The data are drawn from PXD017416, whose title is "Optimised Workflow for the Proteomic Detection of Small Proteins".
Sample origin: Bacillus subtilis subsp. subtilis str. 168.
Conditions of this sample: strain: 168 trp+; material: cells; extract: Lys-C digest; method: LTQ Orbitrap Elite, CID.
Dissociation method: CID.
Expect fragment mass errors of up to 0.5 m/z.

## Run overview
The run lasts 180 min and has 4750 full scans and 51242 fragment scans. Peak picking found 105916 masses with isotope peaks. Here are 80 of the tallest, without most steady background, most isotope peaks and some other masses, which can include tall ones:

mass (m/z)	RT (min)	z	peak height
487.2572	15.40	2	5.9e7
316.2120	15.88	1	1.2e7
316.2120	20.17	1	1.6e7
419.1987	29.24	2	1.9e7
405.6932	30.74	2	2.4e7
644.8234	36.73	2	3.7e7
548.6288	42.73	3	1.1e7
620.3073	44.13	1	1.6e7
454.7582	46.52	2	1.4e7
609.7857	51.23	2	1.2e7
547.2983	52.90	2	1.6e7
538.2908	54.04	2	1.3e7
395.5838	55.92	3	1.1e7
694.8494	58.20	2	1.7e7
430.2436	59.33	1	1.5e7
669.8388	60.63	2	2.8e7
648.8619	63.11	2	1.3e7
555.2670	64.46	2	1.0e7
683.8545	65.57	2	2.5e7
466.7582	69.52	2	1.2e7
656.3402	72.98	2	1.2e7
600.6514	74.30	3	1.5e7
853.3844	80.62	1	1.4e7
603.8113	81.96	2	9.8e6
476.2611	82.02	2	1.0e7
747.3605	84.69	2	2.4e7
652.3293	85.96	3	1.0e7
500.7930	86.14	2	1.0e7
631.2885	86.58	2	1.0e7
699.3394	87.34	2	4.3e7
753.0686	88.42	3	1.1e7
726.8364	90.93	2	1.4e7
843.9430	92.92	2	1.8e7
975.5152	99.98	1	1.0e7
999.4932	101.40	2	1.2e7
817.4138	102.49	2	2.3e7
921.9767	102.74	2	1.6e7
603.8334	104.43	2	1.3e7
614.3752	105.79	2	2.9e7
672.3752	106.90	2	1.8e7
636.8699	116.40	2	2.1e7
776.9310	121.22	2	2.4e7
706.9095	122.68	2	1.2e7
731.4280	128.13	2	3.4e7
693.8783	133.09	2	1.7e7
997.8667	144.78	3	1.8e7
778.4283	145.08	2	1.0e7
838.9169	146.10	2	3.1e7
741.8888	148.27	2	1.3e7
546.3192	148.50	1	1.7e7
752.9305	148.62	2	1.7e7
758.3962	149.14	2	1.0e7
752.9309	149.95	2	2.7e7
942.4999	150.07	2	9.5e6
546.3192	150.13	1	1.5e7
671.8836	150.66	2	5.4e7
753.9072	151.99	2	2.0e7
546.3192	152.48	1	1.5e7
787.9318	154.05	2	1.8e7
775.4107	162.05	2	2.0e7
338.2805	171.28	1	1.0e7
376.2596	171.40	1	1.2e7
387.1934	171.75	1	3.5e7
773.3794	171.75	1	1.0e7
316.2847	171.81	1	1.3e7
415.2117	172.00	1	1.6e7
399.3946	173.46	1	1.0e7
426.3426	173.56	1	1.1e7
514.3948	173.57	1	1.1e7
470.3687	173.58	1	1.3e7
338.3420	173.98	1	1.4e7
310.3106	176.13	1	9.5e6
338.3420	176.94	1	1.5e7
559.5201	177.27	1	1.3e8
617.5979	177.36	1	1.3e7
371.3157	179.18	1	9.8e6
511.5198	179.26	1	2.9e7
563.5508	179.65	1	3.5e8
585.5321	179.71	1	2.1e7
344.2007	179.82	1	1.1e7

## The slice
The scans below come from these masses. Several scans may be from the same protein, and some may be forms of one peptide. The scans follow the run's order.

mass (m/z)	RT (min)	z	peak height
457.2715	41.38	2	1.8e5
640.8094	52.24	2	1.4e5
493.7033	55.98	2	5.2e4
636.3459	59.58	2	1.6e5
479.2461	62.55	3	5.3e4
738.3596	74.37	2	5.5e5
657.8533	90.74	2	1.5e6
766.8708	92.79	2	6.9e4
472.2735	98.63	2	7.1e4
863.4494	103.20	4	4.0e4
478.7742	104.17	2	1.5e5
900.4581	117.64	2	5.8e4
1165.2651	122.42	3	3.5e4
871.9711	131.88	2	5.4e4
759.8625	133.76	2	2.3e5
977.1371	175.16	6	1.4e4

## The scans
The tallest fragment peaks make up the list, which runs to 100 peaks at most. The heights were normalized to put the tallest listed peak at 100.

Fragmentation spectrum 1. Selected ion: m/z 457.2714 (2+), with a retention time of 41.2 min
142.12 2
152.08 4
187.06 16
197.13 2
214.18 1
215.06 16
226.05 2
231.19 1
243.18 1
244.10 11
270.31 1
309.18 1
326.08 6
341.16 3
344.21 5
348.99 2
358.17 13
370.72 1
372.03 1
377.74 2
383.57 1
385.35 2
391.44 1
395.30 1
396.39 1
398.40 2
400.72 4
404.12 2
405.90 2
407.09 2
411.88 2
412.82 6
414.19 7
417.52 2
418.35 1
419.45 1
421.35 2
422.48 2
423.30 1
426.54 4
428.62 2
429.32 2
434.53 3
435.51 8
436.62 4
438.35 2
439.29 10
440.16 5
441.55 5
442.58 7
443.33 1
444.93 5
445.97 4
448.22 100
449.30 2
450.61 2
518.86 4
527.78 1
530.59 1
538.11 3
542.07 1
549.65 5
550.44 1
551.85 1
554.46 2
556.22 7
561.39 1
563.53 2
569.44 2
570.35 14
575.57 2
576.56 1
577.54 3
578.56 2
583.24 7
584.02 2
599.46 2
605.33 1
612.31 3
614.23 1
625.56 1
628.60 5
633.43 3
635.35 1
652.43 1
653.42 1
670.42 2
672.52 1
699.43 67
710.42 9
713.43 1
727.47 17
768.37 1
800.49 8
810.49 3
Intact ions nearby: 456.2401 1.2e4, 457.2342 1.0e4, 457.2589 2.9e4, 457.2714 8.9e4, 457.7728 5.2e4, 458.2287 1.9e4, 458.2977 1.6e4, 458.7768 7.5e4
Possible sequences:
1. LTELVNPK	firm
Source protein: Ribosome-binding ATPase YchF (ychF, P37518)
Interpreted peaks:
187.06 → a_2+
197.13 → b_2-H2O+
215.06 → b_2+
244.10 → y_2+
326.08 → b_3-H2O+
344.21 → b_3+
358.17 → y_3+
400.72 → y_7++
439.29 → b_4-H2O+ or y_4-H2O+
448.22 → precursor-H2O++
556.22 → b_5+
570.35 → y_5+
670.42 → b_6+
699.43 → y_6+
800.49 → y_7+

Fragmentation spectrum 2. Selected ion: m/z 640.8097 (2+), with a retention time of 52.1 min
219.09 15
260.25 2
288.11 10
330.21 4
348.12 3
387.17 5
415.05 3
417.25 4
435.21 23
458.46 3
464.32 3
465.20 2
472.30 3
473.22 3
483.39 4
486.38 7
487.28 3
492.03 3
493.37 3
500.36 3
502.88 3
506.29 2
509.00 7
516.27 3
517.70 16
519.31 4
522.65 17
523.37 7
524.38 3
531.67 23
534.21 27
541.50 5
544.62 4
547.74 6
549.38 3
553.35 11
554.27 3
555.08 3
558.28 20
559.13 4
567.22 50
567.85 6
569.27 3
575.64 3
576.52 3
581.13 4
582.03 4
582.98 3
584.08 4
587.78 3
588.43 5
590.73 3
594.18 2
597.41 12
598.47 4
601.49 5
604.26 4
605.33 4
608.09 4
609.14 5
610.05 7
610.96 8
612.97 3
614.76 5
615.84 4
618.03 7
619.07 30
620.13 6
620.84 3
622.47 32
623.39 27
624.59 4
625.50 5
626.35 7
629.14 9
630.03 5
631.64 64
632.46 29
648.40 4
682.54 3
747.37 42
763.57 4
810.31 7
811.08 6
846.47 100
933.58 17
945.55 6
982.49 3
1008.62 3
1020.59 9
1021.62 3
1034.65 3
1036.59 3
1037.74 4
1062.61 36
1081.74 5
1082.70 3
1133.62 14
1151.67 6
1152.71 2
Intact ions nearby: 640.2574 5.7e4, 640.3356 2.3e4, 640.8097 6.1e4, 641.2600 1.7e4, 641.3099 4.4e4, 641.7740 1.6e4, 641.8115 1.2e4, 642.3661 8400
Possible sequences:
1. NERFTVVSEAE	firm
Source protein: Uncharacterized protein YwnB (ywnB, P71037)
Interpreted peaks:
219.09 → y_2+
348.12 → y_3+
435.21 → y_4+
516.27 → y_5-H2O+
534.21 → y_5+
567.22 → b_10++
631.64 → precursor-H2O++
648.40 → b_5+
747.37 → b_6+
846.47 → b_7+
933.58 → b_8+
1020.59 → y_9-NH3+
1021.62 → y_9-NH3+ 13C
1062.61 → b_9+
1133.62 → b_10+

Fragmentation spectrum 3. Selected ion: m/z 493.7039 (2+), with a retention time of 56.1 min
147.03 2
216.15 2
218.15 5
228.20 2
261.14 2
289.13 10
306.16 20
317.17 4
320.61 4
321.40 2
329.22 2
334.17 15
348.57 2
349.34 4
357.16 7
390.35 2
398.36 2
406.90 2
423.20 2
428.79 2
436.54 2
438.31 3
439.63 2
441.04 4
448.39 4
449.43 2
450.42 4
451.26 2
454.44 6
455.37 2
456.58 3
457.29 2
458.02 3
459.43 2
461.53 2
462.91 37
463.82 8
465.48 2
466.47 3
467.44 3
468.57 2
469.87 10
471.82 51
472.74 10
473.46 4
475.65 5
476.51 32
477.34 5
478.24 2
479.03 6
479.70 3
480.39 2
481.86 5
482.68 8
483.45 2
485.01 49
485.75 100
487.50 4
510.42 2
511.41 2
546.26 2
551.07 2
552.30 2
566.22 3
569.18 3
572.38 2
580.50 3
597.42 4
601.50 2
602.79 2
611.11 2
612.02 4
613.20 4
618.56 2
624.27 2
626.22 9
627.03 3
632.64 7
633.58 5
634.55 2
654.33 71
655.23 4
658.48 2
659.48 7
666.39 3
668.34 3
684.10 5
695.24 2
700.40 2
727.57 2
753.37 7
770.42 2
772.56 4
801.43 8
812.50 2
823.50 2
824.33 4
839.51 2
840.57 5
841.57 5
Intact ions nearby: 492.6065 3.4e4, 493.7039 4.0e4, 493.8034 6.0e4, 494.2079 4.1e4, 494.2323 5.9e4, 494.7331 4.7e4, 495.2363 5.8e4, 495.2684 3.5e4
Possible sequences: not identified

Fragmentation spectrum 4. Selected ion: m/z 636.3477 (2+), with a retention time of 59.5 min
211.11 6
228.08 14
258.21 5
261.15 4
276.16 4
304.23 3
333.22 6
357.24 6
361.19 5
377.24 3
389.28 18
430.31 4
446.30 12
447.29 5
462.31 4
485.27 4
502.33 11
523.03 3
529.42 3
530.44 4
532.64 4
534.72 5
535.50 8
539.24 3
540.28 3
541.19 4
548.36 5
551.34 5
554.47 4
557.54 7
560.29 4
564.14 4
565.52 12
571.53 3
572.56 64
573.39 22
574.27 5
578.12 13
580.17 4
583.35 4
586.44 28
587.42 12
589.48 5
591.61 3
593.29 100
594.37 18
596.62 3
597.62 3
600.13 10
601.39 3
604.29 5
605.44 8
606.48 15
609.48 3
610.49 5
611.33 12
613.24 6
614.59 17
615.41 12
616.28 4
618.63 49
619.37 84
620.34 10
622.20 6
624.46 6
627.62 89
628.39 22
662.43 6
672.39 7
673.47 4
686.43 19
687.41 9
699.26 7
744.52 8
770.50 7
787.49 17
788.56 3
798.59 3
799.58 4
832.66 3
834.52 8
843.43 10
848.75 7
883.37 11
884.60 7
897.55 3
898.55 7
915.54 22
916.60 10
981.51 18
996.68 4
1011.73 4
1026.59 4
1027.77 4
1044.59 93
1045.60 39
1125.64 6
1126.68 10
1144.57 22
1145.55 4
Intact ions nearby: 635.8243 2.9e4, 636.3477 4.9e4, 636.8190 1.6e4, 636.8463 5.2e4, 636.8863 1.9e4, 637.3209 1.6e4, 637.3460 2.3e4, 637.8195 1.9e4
Possible sequences:
1. VQEQDVAILEK	firm
Source protein: Uncharacterized protein YwnB (ywnB, P71037)
Interpreted peaks:
211.11 → b_2-NH3+
228.08 → b_2+
258.21 → y_2-H2O+
276.16 → y_2+
357.24 → b_3+
389.28 → y_3+
485.27 → b_4+
502.33 → y_4+
573.39 → y_5+
574.27 → y_5+ 13C
583.35 → b_5-NH3+
627.62 → precursor-H2O++
672.39 → y_6+
673.47 → y_6+ 13C
699.26 → b_6+
787.49 → y_7+
788.56 → y_7+ 13C
883.37 → b_8+
897.55 → y_8-H2O+
898.55 → y_8-NH3+
915.54 → y_8+
916.60 → y_8+ 13C
996.68 → b_9+
1026.59 → y_9-H2O+
1027.77 → y_9-H2O+ 13C
1044.59 → y_9+
1045.60 → y_9+ 13C
1125.64 → b_10+

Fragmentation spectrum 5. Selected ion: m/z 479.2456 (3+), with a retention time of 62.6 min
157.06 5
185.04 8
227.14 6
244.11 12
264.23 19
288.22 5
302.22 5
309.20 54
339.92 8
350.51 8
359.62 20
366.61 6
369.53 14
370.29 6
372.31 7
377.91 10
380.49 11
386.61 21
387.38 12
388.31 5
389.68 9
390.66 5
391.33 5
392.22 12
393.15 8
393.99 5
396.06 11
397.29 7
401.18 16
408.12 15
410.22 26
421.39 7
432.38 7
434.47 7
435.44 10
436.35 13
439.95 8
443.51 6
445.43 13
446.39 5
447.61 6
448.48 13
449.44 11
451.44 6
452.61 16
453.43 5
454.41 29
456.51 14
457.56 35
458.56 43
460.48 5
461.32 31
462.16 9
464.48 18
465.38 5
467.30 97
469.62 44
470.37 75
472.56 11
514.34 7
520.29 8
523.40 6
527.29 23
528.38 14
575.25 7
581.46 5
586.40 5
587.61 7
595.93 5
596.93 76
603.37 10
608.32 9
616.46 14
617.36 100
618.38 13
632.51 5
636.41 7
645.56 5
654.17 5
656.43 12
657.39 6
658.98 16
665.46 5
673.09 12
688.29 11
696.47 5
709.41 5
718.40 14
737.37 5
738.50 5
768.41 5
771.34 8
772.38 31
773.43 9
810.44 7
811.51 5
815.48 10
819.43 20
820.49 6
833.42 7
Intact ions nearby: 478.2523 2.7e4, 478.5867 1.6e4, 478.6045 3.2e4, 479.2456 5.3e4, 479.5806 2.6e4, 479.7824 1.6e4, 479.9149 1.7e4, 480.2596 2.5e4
Possible sequences:
1. TTRLMDTPEFPK	firm
Source protein: Uncharacterized protein YwnB (ywnB, P71037)
Interpreted peaks:
185.04 → b_2-H2O+
244.11 → y_2+
309.20 → y_5++
359.62 → y_6++ or b_6++
391.33 → y_3+
410.22 → b_7++
458.56 → b_8++
520.29 → y_4+
596.93 → b_10++
603.37 → b_5+
617.36 → y_5+
618.38 → y_5+ 13C
718.40 → y_6+ or b_6+
819.43 → b_7+
820.49 → b_7+ 13C
833.42 → y_7+

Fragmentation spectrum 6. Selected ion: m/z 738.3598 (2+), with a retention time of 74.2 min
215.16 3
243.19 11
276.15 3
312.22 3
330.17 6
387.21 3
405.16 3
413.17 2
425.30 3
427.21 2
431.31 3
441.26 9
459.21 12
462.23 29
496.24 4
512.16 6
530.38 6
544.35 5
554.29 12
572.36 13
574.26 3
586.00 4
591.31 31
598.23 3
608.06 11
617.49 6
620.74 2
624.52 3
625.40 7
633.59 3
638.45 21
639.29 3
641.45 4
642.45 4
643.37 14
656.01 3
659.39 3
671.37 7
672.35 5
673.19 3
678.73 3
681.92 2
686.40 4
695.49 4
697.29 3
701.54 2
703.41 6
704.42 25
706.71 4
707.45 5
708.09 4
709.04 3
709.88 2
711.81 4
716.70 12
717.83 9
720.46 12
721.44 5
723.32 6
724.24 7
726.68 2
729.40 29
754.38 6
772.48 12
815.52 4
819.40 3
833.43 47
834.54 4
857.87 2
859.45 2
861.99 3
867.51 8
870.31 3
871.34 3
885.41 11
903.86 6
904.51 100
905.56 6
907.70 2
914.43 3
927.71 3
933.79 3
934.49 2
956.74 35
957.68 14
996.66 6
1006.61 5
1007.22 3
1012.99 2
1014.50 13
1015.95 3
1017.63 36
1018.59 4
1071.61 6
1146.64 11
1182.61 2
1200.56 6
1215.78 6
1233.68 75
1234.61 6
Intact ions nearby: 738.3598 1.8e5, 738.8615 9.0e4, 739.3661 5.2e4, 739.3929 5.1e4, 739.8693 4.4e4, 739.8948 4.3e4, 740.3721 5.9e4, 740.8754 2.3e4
Possible sequences:
1. IESEIAELEGEEK	firm
Source protein: Ribosome-binding ATPase YchF (ychF, P37518)
Interpreted peaks:
215.16 → a_2+
243.19 → b_2+
276.15 → y_2+
312.22 → b_3-H2O+
330.17 → b_3+
387.21 → y_3-H2O+
405.16 → y_3+
431.31 → a_4+
441.26 → b_4-H2O+
459.21 → b_4+
462.23 → y_4+
544.35 → a_5+
554.29 → b_5-H2O+
572.36 → b_5+
574.26 → y_5-NH3+
591.31 → y_5+
625.40 → b_6-H2O+
643.37 → b_6+
686.40 → y_6-H2O+
704.42 → y_6+
729.40 → precursor-H2O++
754.38 → b_7-H2O+
772.48 → b_7+
815.52 → y_7-H2O+
833.43 → y_7+
834.54 → y_7+ 13C
867.51 → b_8-H2O+
885.41 → b_8+
904.51 → y_8+
905.56 → y_8+ 13C
1014.50 → b_9+
1017.63 → y_9+
1018.59 → y_9+ 13C
1071.61 → b_10+
1146.64 → y_10+
1182.61 → b_11-H2O+
1200.56 → b_11+
1233.68 → y_11+
1234.61 → y_11+ 13C

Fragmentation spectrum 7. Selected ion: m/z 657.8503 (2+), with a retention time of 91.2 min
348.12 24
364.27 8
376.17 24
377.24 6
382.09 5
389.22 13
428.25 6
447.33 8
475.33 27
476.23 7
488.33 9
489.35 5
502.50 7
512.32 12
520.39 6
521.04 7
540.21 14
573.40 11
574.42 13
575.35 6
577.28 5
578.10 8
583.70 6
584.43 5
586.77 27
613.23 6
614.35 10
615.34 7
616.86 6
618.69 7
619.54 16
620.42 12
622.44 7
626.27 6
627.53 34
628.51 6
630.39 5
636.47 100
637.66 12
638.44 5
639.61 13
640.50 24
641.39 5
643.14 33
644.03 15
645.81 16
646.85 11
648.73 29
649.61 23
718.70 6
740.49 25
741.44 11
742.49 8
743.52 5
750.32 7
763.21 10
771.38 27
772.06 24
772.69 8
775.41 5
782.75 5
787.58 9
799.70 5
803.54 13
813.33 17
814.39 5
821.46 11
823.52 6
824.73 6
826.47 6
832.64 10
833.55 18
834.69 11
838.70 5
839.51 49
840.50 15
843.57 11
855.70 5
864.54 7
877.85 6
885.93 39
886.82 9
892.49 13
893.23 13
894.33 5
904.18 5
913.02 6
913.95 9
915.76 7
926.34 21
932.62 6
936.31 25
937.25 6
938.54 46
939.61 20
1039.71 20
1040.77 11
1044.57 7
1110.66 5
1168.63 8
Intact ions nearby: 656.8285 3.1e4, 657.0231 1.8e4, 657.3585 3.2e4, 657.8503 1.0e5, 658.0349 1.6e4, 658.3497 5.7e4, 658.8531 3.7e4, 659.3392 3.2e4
Possible sequences:
1. [Carbamyl]-VQEQDVAILEK	tentative
Source protein: Uncharacterized protein YwnB (ywnB, P71037), if the peptide is right
Interpreted peaks:
382.09 → b_3-H2O+
389.22 → y_3+
573.40 → y_5+
586.77 → y_10++
626.27 → b_5-NH3+
643.14 → b_5+
644.03 → b_5+ 13C
648.73 → precursor-H2O++
787.58 → y_7+
813.33 → b_7+
814.39 → b_7+ 13C
926.34 → b_8+
1044.57 → y_9+
1168.63 → b_10+

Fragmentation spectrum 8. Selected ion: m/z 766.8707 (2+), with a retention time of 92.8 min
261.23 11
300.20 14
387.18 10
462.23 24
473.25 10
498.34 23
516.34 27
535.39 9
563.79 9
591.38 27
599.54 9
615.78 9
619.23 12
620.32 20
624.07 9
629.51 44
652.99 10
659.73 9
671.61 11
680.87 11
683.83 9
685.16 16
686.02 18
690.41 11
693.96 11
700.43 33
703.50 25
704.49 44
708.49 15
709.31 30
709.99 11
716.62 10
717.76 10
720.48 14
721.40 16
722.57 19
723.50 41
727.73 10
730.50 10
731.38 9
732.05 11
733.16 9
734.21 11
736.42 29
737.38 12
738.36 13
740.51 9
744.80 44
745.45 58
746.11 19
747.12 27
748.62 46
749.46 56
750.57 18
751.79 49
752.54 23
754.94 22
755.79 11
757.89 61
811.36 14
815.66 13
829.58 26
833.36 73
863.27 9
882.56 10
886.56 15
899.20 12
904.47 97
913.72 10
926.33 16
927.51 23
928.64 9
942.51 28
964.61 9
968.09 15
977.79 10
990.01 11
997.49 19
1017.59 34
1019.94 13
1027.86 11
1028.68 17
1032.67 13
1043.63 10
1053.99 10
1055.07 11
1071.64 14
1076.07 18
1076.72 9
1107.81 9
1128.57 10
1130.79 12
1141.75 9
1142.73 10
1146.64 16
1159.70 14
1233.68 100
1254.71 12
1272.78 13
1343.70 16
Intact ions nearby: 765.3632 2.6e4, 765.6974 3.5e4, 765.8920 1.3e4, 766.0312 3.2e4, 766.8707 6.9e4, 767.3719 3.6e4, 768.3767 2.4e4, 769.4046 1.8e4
Against scan 6, the neutral mass is about 57.02 Da heavier. Shared peaks include scan 6's y_4+, y_5+, y_6+, y_7+, y_8+, y_9+, y_10+ and y_11+. Moved by the same mass: scan 6's b_2+ to 300.20, b_3+ to 387.18, b_4+ to 516.34, b_5+ to 629.51, b_6+ to 700.43.
Possible sequences:
1. [Carbamidomethyl]-IESEIAELEGEEK	fair
Source protein: Ribosome-binding ATPase YchF (ychF, P37518), if the peptide is right
Interpreted peaks:
300.20 → b_2+
387.18 → b_3+
462.23 → y_4+
498.34 → b_4-H2O+
516.34 → b_4+
591.38 → y_5+
629.51 → b_5+
700.43 → b_6+
704.49 → y_6+
757.89 → precursor-H2O++
833.36 → y_7+
904.47 → y_8+
942.51 → b_8+
1017.59 → y_9+
1071.64 → b_9+
1128.57 → b_10+
1146.64 → y_10+
1233.68 → y_11+

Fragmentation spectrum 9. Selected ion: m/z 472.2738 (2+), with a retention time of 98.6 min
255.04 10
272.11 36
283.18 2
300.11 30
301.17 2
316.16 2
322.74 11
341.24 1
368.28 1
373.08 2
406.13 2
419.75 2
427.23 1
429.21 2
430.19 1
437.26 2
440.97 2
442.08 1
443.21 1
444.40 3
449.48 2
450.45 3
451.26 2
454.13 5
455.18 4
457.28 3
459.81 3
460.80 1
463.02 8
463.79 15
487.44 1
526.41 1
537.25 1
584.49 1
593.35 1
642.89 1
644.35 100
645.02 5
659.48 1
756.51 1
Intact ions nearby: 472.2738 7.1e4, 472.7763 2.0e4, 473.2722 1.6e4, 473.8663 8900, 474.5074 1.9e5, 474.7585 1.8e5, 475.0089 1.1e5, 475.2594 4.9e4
Possible sequences: not identified

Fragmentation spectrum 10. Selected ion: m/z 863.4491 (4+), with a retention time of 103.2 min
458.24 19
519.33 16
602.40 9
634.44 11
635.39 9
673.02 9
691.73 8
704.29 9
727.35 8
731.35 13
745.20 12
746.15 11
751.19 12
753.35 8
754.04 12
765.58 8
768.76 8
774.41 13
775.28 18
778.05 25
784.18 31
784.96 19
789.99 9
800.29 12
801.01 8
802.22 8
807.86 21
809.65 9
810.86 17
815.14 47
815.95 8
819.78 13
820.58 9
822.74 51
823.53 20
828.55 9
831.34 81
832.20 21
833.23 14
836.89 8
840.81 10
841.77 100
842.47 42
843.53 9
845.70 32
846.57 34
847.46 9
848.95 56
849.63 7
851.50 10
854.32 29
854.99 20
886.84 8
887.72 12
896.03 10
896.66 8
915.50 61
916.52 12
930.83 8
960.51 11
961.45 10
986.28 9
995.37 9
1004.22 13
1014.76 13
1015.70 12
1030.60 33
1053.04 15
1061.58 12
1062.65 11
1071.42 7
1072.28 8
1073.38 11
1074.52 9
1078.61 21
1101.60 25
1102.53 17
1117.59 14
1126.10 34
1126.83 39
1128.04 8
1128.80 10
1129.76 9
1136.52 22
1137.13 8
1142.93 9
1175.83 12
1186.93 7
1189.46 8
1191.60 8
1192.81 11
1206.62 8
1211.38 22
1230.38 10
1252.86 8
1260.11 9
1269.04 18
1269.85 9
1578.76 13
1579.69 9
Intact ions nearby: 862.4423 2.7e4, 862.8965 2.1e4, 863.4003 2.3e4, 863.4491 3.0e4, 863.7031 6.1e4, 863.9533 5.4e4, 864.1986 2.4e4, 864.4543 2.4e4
Possible sequences:
1. QLHLLTSKPILYVANVSEDEVADPSGNENVAK	good
Source protein: Ribosome-binding ATPase YchF (ychF, P37518)
Interpreted peaks:
731.35 → y_7+
754.04 → b_13++
784.18 → b_21+++
831.34 → y_16++
846.57 → b_15++ or b_23+++
896.03 → b_16++
915.50 → y_9+
916.52 → y_9+ 13C
930.83 → b_17-H2O++
1004.22 → b_18++
1030.60 → y_10+
1061.58 → b_19++
1101.60 → y_11+
1102.53 → y_11+ 13C
1126.10 → b_20++
1175.83 → b_21++
1211.38 → b_22++
1269.04 → b_23++

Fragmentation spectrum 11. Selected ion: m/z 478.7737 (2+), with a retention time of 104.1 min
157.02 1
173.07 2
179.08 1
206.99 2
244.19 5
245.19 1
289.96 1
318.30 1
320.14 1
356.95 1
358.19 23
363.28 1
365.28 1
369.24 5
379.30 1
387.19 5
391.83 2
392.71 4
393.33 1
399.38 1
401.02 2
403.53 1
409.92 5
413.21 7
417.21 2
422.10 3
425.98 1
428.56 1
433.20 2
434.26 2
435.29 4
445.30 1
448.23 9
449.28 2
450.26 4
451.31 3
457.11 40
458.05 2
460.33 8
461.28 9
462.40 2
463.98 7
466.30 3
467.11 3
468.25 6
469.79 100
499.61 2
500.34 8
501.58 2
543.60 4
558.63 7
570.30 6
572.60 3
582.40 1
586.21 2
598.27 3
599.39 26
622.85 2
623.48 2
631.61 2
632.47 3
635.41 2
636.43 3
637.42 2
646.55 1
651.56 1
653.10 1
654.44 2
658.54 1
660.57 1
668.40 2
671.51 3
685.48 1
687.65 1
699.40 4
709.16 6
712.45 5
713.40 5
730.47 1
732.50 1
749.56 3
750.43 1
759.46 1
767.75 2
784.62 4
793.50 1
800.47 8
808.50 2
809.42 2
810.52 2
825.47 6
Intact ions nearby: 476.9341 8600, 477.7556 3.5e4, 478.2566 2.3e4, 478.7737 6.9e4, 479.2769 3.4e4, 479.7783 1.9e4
Against scan 1, this peptide measures about 43.00 Da heavier. Recurring here: that scan's y_2+, y_3+, y_5+, y_6+ and y_7+. Moved by the same mass: scan 1's b_3+ to 387.19, b_5+ to 599.39, b_6+ to 713.40.
Possible sequences:
1. [Carbamyl]-LTELVNPK	good
Source protein: Ribosome-binding ATPase YchF (ychF, P37518)
Interpreted peaks:
244.19 → y_2+
358.19 → y_3+
369.24 → b_3-H2O+
387.19 → b_3+
457.11 → y_4+
458.05 → y_4+ 13C
469.79 → precursor-H2O++
500.34 → b_4+
570.30 → y_5+
599.39 → b_5+
699.40 → y_6+
713.40 → b_6+
800.47 → y_7+

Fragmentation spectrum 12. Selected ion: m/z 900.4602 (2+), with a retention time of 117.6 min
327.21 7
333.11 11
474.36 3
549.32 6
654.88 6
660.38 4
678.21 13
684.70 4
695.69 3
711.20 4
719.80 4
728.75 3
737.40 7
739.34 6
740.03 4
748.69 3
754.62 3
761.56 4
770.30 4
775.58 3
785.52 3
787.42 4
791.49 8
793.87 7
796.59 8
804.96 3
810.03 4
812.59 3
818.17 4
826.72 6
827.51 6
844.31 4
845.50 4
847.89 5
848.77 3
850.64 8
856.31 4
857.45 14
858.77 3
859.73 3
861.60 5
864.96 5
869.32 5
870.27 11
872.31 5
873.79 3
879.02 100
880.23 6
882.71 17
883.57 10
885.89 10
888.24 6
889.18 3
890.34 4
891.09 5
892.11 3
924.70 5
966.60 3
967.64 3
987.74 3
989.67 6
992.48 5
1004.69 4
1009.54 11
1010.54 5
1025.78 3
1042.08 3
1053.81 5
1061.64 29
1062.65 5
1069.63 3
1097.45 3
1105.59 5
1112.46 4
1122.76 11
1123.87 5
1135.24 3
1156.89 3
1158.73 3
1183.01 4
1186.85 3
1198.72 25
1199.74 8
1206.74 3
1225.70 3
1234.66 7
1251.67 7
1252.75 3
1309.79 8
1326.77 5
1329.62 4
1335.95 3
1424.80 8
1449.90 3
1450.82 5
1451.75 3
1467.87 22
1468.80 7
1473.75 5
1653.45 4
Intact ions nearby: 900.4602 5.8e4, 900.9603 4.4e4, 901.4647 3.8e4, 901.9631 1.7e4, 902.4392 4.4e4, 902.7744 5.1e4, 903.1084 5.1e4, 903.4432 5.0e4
Possible sequences:
1. [Carbamyl]-GLLFQHGNVIETDWK	good
Source protein: Putative lipoprotein YerB (yerB, O34968)
Interpreted peaks:
327.21 → b_3+
333.11 → y_2+
474.36 → b_4+
549.32 → y_4+
660.38 → y_5-H2O+
678.21 → y_5+
739.34 → b_6+
791.49 → y_6+
796.59 → b_7+
992.48 → b_9-NH3+
1004.69 → y_8+
1009.54 → b_9+
1010.54 → b_9+ 13C
1061.64 → y_9+
1062.65 → y_9+ 13C
1105.59 → b_10-NH3+
1122.76 → b_10+
1123.87 → b_10+ 13C
1198.72 → y_10+
1199.74 → y_10+ 13C
1234.66 → b_11-NH3+
1251.67 → b_11+
1252.75 → b_11+ 13C
1309.79 → y_11-NH3+
1326.77 → y_11+
1449.90 → b_13-H2O+
1450.82 → b_13-NH3+
1451.75 → b_13-NH3+ 13C
1467.87 → b_13+
1468.80 → b_13+ 13C
1473.75 → y_12+

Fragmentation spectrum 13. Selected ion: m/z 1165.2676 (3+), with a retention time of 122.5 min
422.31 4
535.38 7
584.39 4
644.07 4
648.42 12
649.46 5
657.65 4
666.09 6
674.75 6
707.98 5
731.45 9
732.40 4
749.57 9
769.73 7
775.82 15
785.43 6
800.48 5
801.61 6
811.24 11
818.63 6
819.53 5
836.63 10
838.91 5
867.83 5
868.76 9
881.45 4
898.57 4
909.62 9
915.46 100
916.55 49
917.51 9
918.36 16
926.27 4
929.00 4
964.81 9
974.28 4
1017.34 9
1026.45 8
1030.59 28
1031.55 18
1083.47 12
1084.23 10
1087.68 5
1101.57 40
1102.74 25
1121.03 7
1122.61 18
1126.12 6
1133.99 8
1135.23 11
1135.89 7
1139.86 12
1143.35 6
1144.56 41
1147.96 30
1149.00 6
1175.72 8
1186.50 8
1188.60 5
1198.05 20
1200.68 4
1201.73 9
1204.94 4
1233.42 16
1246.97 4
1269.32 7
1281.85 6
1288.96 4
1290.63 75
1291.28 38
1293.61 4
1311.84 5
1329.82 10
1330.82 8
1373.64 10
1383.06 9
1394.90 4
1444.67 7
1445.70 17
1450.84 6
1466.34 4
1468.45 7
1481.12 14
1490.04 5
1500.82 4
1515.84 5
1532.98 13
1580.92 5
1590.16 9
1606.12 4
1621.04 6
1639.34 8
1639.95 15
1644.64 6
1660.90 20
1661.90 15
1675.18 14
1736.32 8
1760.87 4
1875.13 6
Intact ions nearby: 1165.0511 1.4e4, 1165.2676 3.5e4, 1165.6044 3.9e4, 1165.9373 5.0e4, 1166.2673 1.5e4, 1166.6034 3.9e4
Compared with scan 10, this peptide measures about 43.01 Da heavier. The peaks in common include that scan's y_7+, y_9+, y_10+ and y_11+. Shifted by that mass, divided by the ion's charge: that scan's b_13++ to 775.82, b_20++ to 1147.96, b_23++ to 1290.63.
Possible sequences:
1. [Carbamyl]-QLHLLTSKPILYVANVSEDEVADPSGNENVAK	good
Source protein: Ribosome-binding ATPase YchF (ychF, P37518)
Interpreted peaks:
422.31 → b_3+
535.38 → b_4+
648.42 → b_5+
649.46 → b_5+ 13C
731.45 → y_7+
749.57 → b_6+
775.82 → b_13++
800.48 → y_8-H2O+
811.24 → b_14++
836.63 → b_7+
915.46 → y_9+
916.55 → y_9+ 13C
1030.59 → y_10+
1031.55 → y_10+ 13C
1083.47 → b_19++ or y_11-H2O+
1101.57 → y_11+
1102.74 → y_11+ 13C
1147.96 → b_20++
1200.68 → y_12+
1290.63 → b_23++
1444.67 → y_14+
1450.84 → b_12+
1621.04 → b_14+
1660.90 → y_16+

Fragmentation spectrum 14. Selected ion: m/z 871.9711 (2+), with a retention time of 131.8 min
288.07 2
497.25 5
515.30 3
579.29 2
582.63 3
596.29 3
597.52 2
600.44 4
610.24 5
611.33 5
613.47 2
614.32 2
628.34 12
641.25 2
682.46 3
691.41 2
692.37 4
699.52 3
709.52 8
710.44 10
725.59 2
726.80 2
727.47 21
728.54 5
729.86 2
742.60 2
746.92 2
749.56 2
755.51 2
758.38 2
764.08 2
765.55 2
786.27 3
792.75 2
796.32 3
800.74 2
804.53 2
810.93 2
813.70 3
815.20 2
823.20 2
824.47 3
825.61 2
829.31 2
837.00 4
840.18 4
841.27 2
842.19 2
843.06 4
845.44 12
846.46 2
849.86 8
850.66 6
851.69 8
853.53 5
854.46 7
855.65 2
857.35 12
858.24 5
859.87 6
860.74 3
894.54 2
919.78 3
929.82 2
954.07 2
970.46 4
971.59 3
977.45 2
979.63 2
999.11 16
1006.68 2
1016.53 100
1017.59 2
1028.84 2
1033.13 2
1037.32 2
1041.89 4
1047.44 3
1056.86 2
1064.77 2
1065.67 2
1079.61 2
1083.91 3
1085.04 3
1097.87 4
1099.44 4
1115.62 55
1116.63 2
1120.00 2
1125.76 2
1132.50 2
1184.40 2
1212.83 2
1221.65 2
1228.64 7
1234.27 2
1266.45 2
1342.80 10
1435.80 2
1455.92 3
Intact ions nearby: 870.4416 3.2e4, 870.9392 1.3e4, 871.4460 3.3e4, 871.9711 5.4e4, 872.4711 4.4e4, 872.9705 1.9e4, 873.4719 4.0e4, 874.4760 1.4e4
Possible sequences:
1. TWINIVPDLDAASISK	firm
Source protein: Putative lipoprotein YerB (yerB, O34968)
Interpreted peaks:
288.07 → b_2+
497.25 → b_4-H2O+
515.30 → b_4+
600.44 → a_5+
611.33 → b_5-NH3+
628.34 → b_5+
691.41 → y_7+
699.52 → a_6+
709.52 → b_6-H2O+
710.44 → b_6-NH3+
727.47 → b_6+
824.47 → b_7+
1016.53 → y_10+
1017.59 → y_10+ 13C
1115.62 → y_11+
1116.63 → y_11+ 13C
1221.65 → b_11-NH3+
1228.64 → y_12+
1342.80 → y_13+
1455.92 → y_14+

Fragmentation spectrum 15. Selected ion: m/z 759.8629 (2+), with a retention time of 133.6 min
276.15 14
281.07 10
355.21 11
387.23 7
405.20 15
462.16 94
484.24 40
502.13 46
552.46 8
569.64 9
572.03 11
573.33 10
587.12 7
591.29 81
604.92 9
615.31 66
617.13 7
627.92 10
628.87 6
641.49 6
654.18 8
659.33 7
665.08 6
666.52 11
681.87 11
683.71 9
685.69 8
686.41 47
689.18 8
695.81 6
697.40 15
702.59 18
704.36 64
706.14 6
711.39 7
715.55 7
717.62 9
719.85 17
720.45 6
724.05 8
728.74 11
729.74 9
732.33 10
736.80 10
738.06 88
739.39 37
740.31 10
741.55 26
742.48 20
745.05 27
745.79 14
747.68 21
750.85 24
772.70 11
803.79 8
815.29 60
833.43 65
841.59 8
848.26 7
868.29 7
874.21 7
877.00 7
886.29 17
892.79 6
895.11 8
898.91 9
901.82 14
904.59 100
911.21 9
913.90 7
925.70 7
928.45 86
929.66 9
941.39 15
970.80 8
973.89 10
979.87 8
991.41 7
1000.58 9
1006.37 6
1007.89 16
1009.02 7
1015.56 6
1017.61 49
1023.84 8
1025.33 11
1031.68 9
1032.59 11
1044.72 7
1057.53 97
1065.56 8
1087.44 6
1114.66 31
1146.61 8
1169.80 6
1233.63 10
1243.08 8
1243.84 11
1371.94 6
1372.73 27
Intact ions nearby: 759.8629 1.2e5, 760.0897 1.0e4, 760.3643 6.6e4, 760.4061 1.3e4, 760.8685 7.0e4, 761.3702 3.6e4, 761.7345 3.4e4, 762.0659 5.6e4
Against scan 6, the neutral mass is about 43.01 Da heavier. Recurring here: that scan's y_4+, y_5+, y_6+, y_7+, y_8+, y_9+, y_10+ and y_11+. Shifted by that mass: scan 6's b_4+ to 502.13, b_5+ to 615.31, b_6+ to 686.41, b_7+ to 815.29, b_8+ to 928.45.
Possible sequences:
1. [Carbamyl]-IESEIAELEGEEK	good
Source protein: Ribosome-binding ATPase YchF (ychF, P37518)
Interpreted peaks:
276.15 → y_2+
355.21 → b_3-H2O+
387.23 → y_3-H2O+
405.20 → y_3+
462.16 → y_4+
484.24 → b_4-H2O+
502.13 → b_4+
573.33 → y_5-H2O+
591.29 → y_5+
615.31 → b_5+
681.87 → y_12++
686.41 → b_6+
704.36 → y_6+
750.85 → precursor-H2O++
815.29 → b_7+
833.43 → y_7+
904.59 → y_8+
928.45 → b_8+
1000.58 → y_9-NH3+
1017.61 → y_9+
1057.53 → b_9+
1114.66 → b_10+
1146.61 → y_10+
1233.63 → y_11+
1372.73 → b_12+

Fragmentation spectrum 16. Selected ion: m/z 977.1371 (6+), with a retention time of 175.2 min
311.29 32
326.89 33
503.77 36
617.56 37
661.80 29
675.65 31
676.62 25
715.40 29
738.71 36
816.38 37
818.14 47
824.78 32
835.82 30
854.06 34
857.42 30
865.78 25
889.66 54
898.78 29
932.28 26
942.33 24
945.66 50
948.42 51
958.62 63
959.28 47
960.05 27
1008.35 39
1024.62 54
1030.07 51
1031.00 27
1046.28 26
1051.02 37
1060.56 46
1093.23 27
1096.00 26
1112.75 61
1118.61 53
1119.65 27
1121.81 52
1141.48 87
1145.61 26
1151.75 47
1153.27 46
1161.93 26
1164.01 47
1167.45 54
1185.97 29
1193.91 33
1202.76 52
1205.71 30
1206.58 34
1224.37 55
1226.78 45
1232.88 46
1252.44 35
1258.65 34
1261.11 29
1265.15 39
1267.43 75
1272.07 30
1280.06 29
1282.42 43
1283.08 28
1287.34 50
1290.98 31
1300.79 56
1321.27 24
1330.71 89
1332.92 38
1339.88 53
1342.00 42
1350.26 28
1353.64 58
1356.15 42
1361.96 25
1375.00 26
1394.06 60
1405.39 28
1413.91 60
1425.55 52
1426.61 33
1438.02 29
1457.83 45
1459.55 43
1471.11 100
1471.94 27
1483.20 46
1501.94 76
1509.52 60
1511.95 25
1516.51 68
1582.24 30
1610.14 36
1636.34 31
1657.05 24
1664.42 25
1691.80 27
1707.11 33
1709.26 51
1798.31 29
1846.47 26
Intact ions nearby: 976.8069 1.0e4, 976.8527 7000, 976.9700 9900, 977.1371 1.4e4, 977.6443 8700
Possible sequences: not identified

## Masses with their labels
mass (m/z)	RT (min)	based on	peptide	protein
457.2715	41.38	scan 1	LTELVNPK	ychF
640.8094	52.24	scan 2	NERFTVVSEAE	ywnB
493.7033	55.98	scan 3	unassigned	-
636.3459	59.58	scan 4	VQEQDVAILEK	ywnB
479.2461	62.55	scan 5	TTRLMDTPEFPK	ywnB
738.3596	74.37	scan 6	IESEIAELEGEEK	ychF
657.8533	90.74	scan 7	[Carbamyl]-VQEQDVAILEK (only a guess)	ywnB, if the peptide is right
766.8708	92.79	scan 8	[Carbamidomethyl]-IESEIAELEGEEK (uncertain)	ychF, if the peptide is right
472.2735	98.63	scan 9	unassigned	-
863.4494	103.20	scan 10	QLHLLTSKPILYVANVSEDEVADPSGNENVAK	ychF
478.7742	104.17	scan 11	[Carbamyl]-LTELVNPK	ychF
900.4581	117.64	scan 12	[Carbamyl]-GLLFQHGNVIETDWK	yerB
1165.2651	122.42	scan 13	[Carbamyl]-QLHLLTSKPILYVANVSEDEVADPSGNENVAK	ychF
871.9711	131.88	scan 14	TWINIVPDLDAASISK	yerB
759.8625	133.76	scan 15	[Carbamyl]-IESEIAELEGEEK	ychF
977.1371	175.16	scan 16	unassigned	-

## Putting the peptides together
- Scans 1, 6, 10, 11, 13 and 15: 3 peptides of Ribosome-binding ATPase YchF (ychF, P37518). These scans cover residues 54-61, 193-224 and 243-255 of its 366 residues. Scan 8 may belong here too.
- Scans 2, 4 and 5: 3 peptides of Uncharacterized protein YwnB (ywnB, P71037). These scans cover residues 37-47, 112-123 and 203-213 of its 213 residues. Scan 7 may belong here too.
- Scans 12 and 14: 2 peptides of Putative lipoprotein YerB (yerB, O34968). These scans cover residues 276-290 and 312-327 of its 331 residues.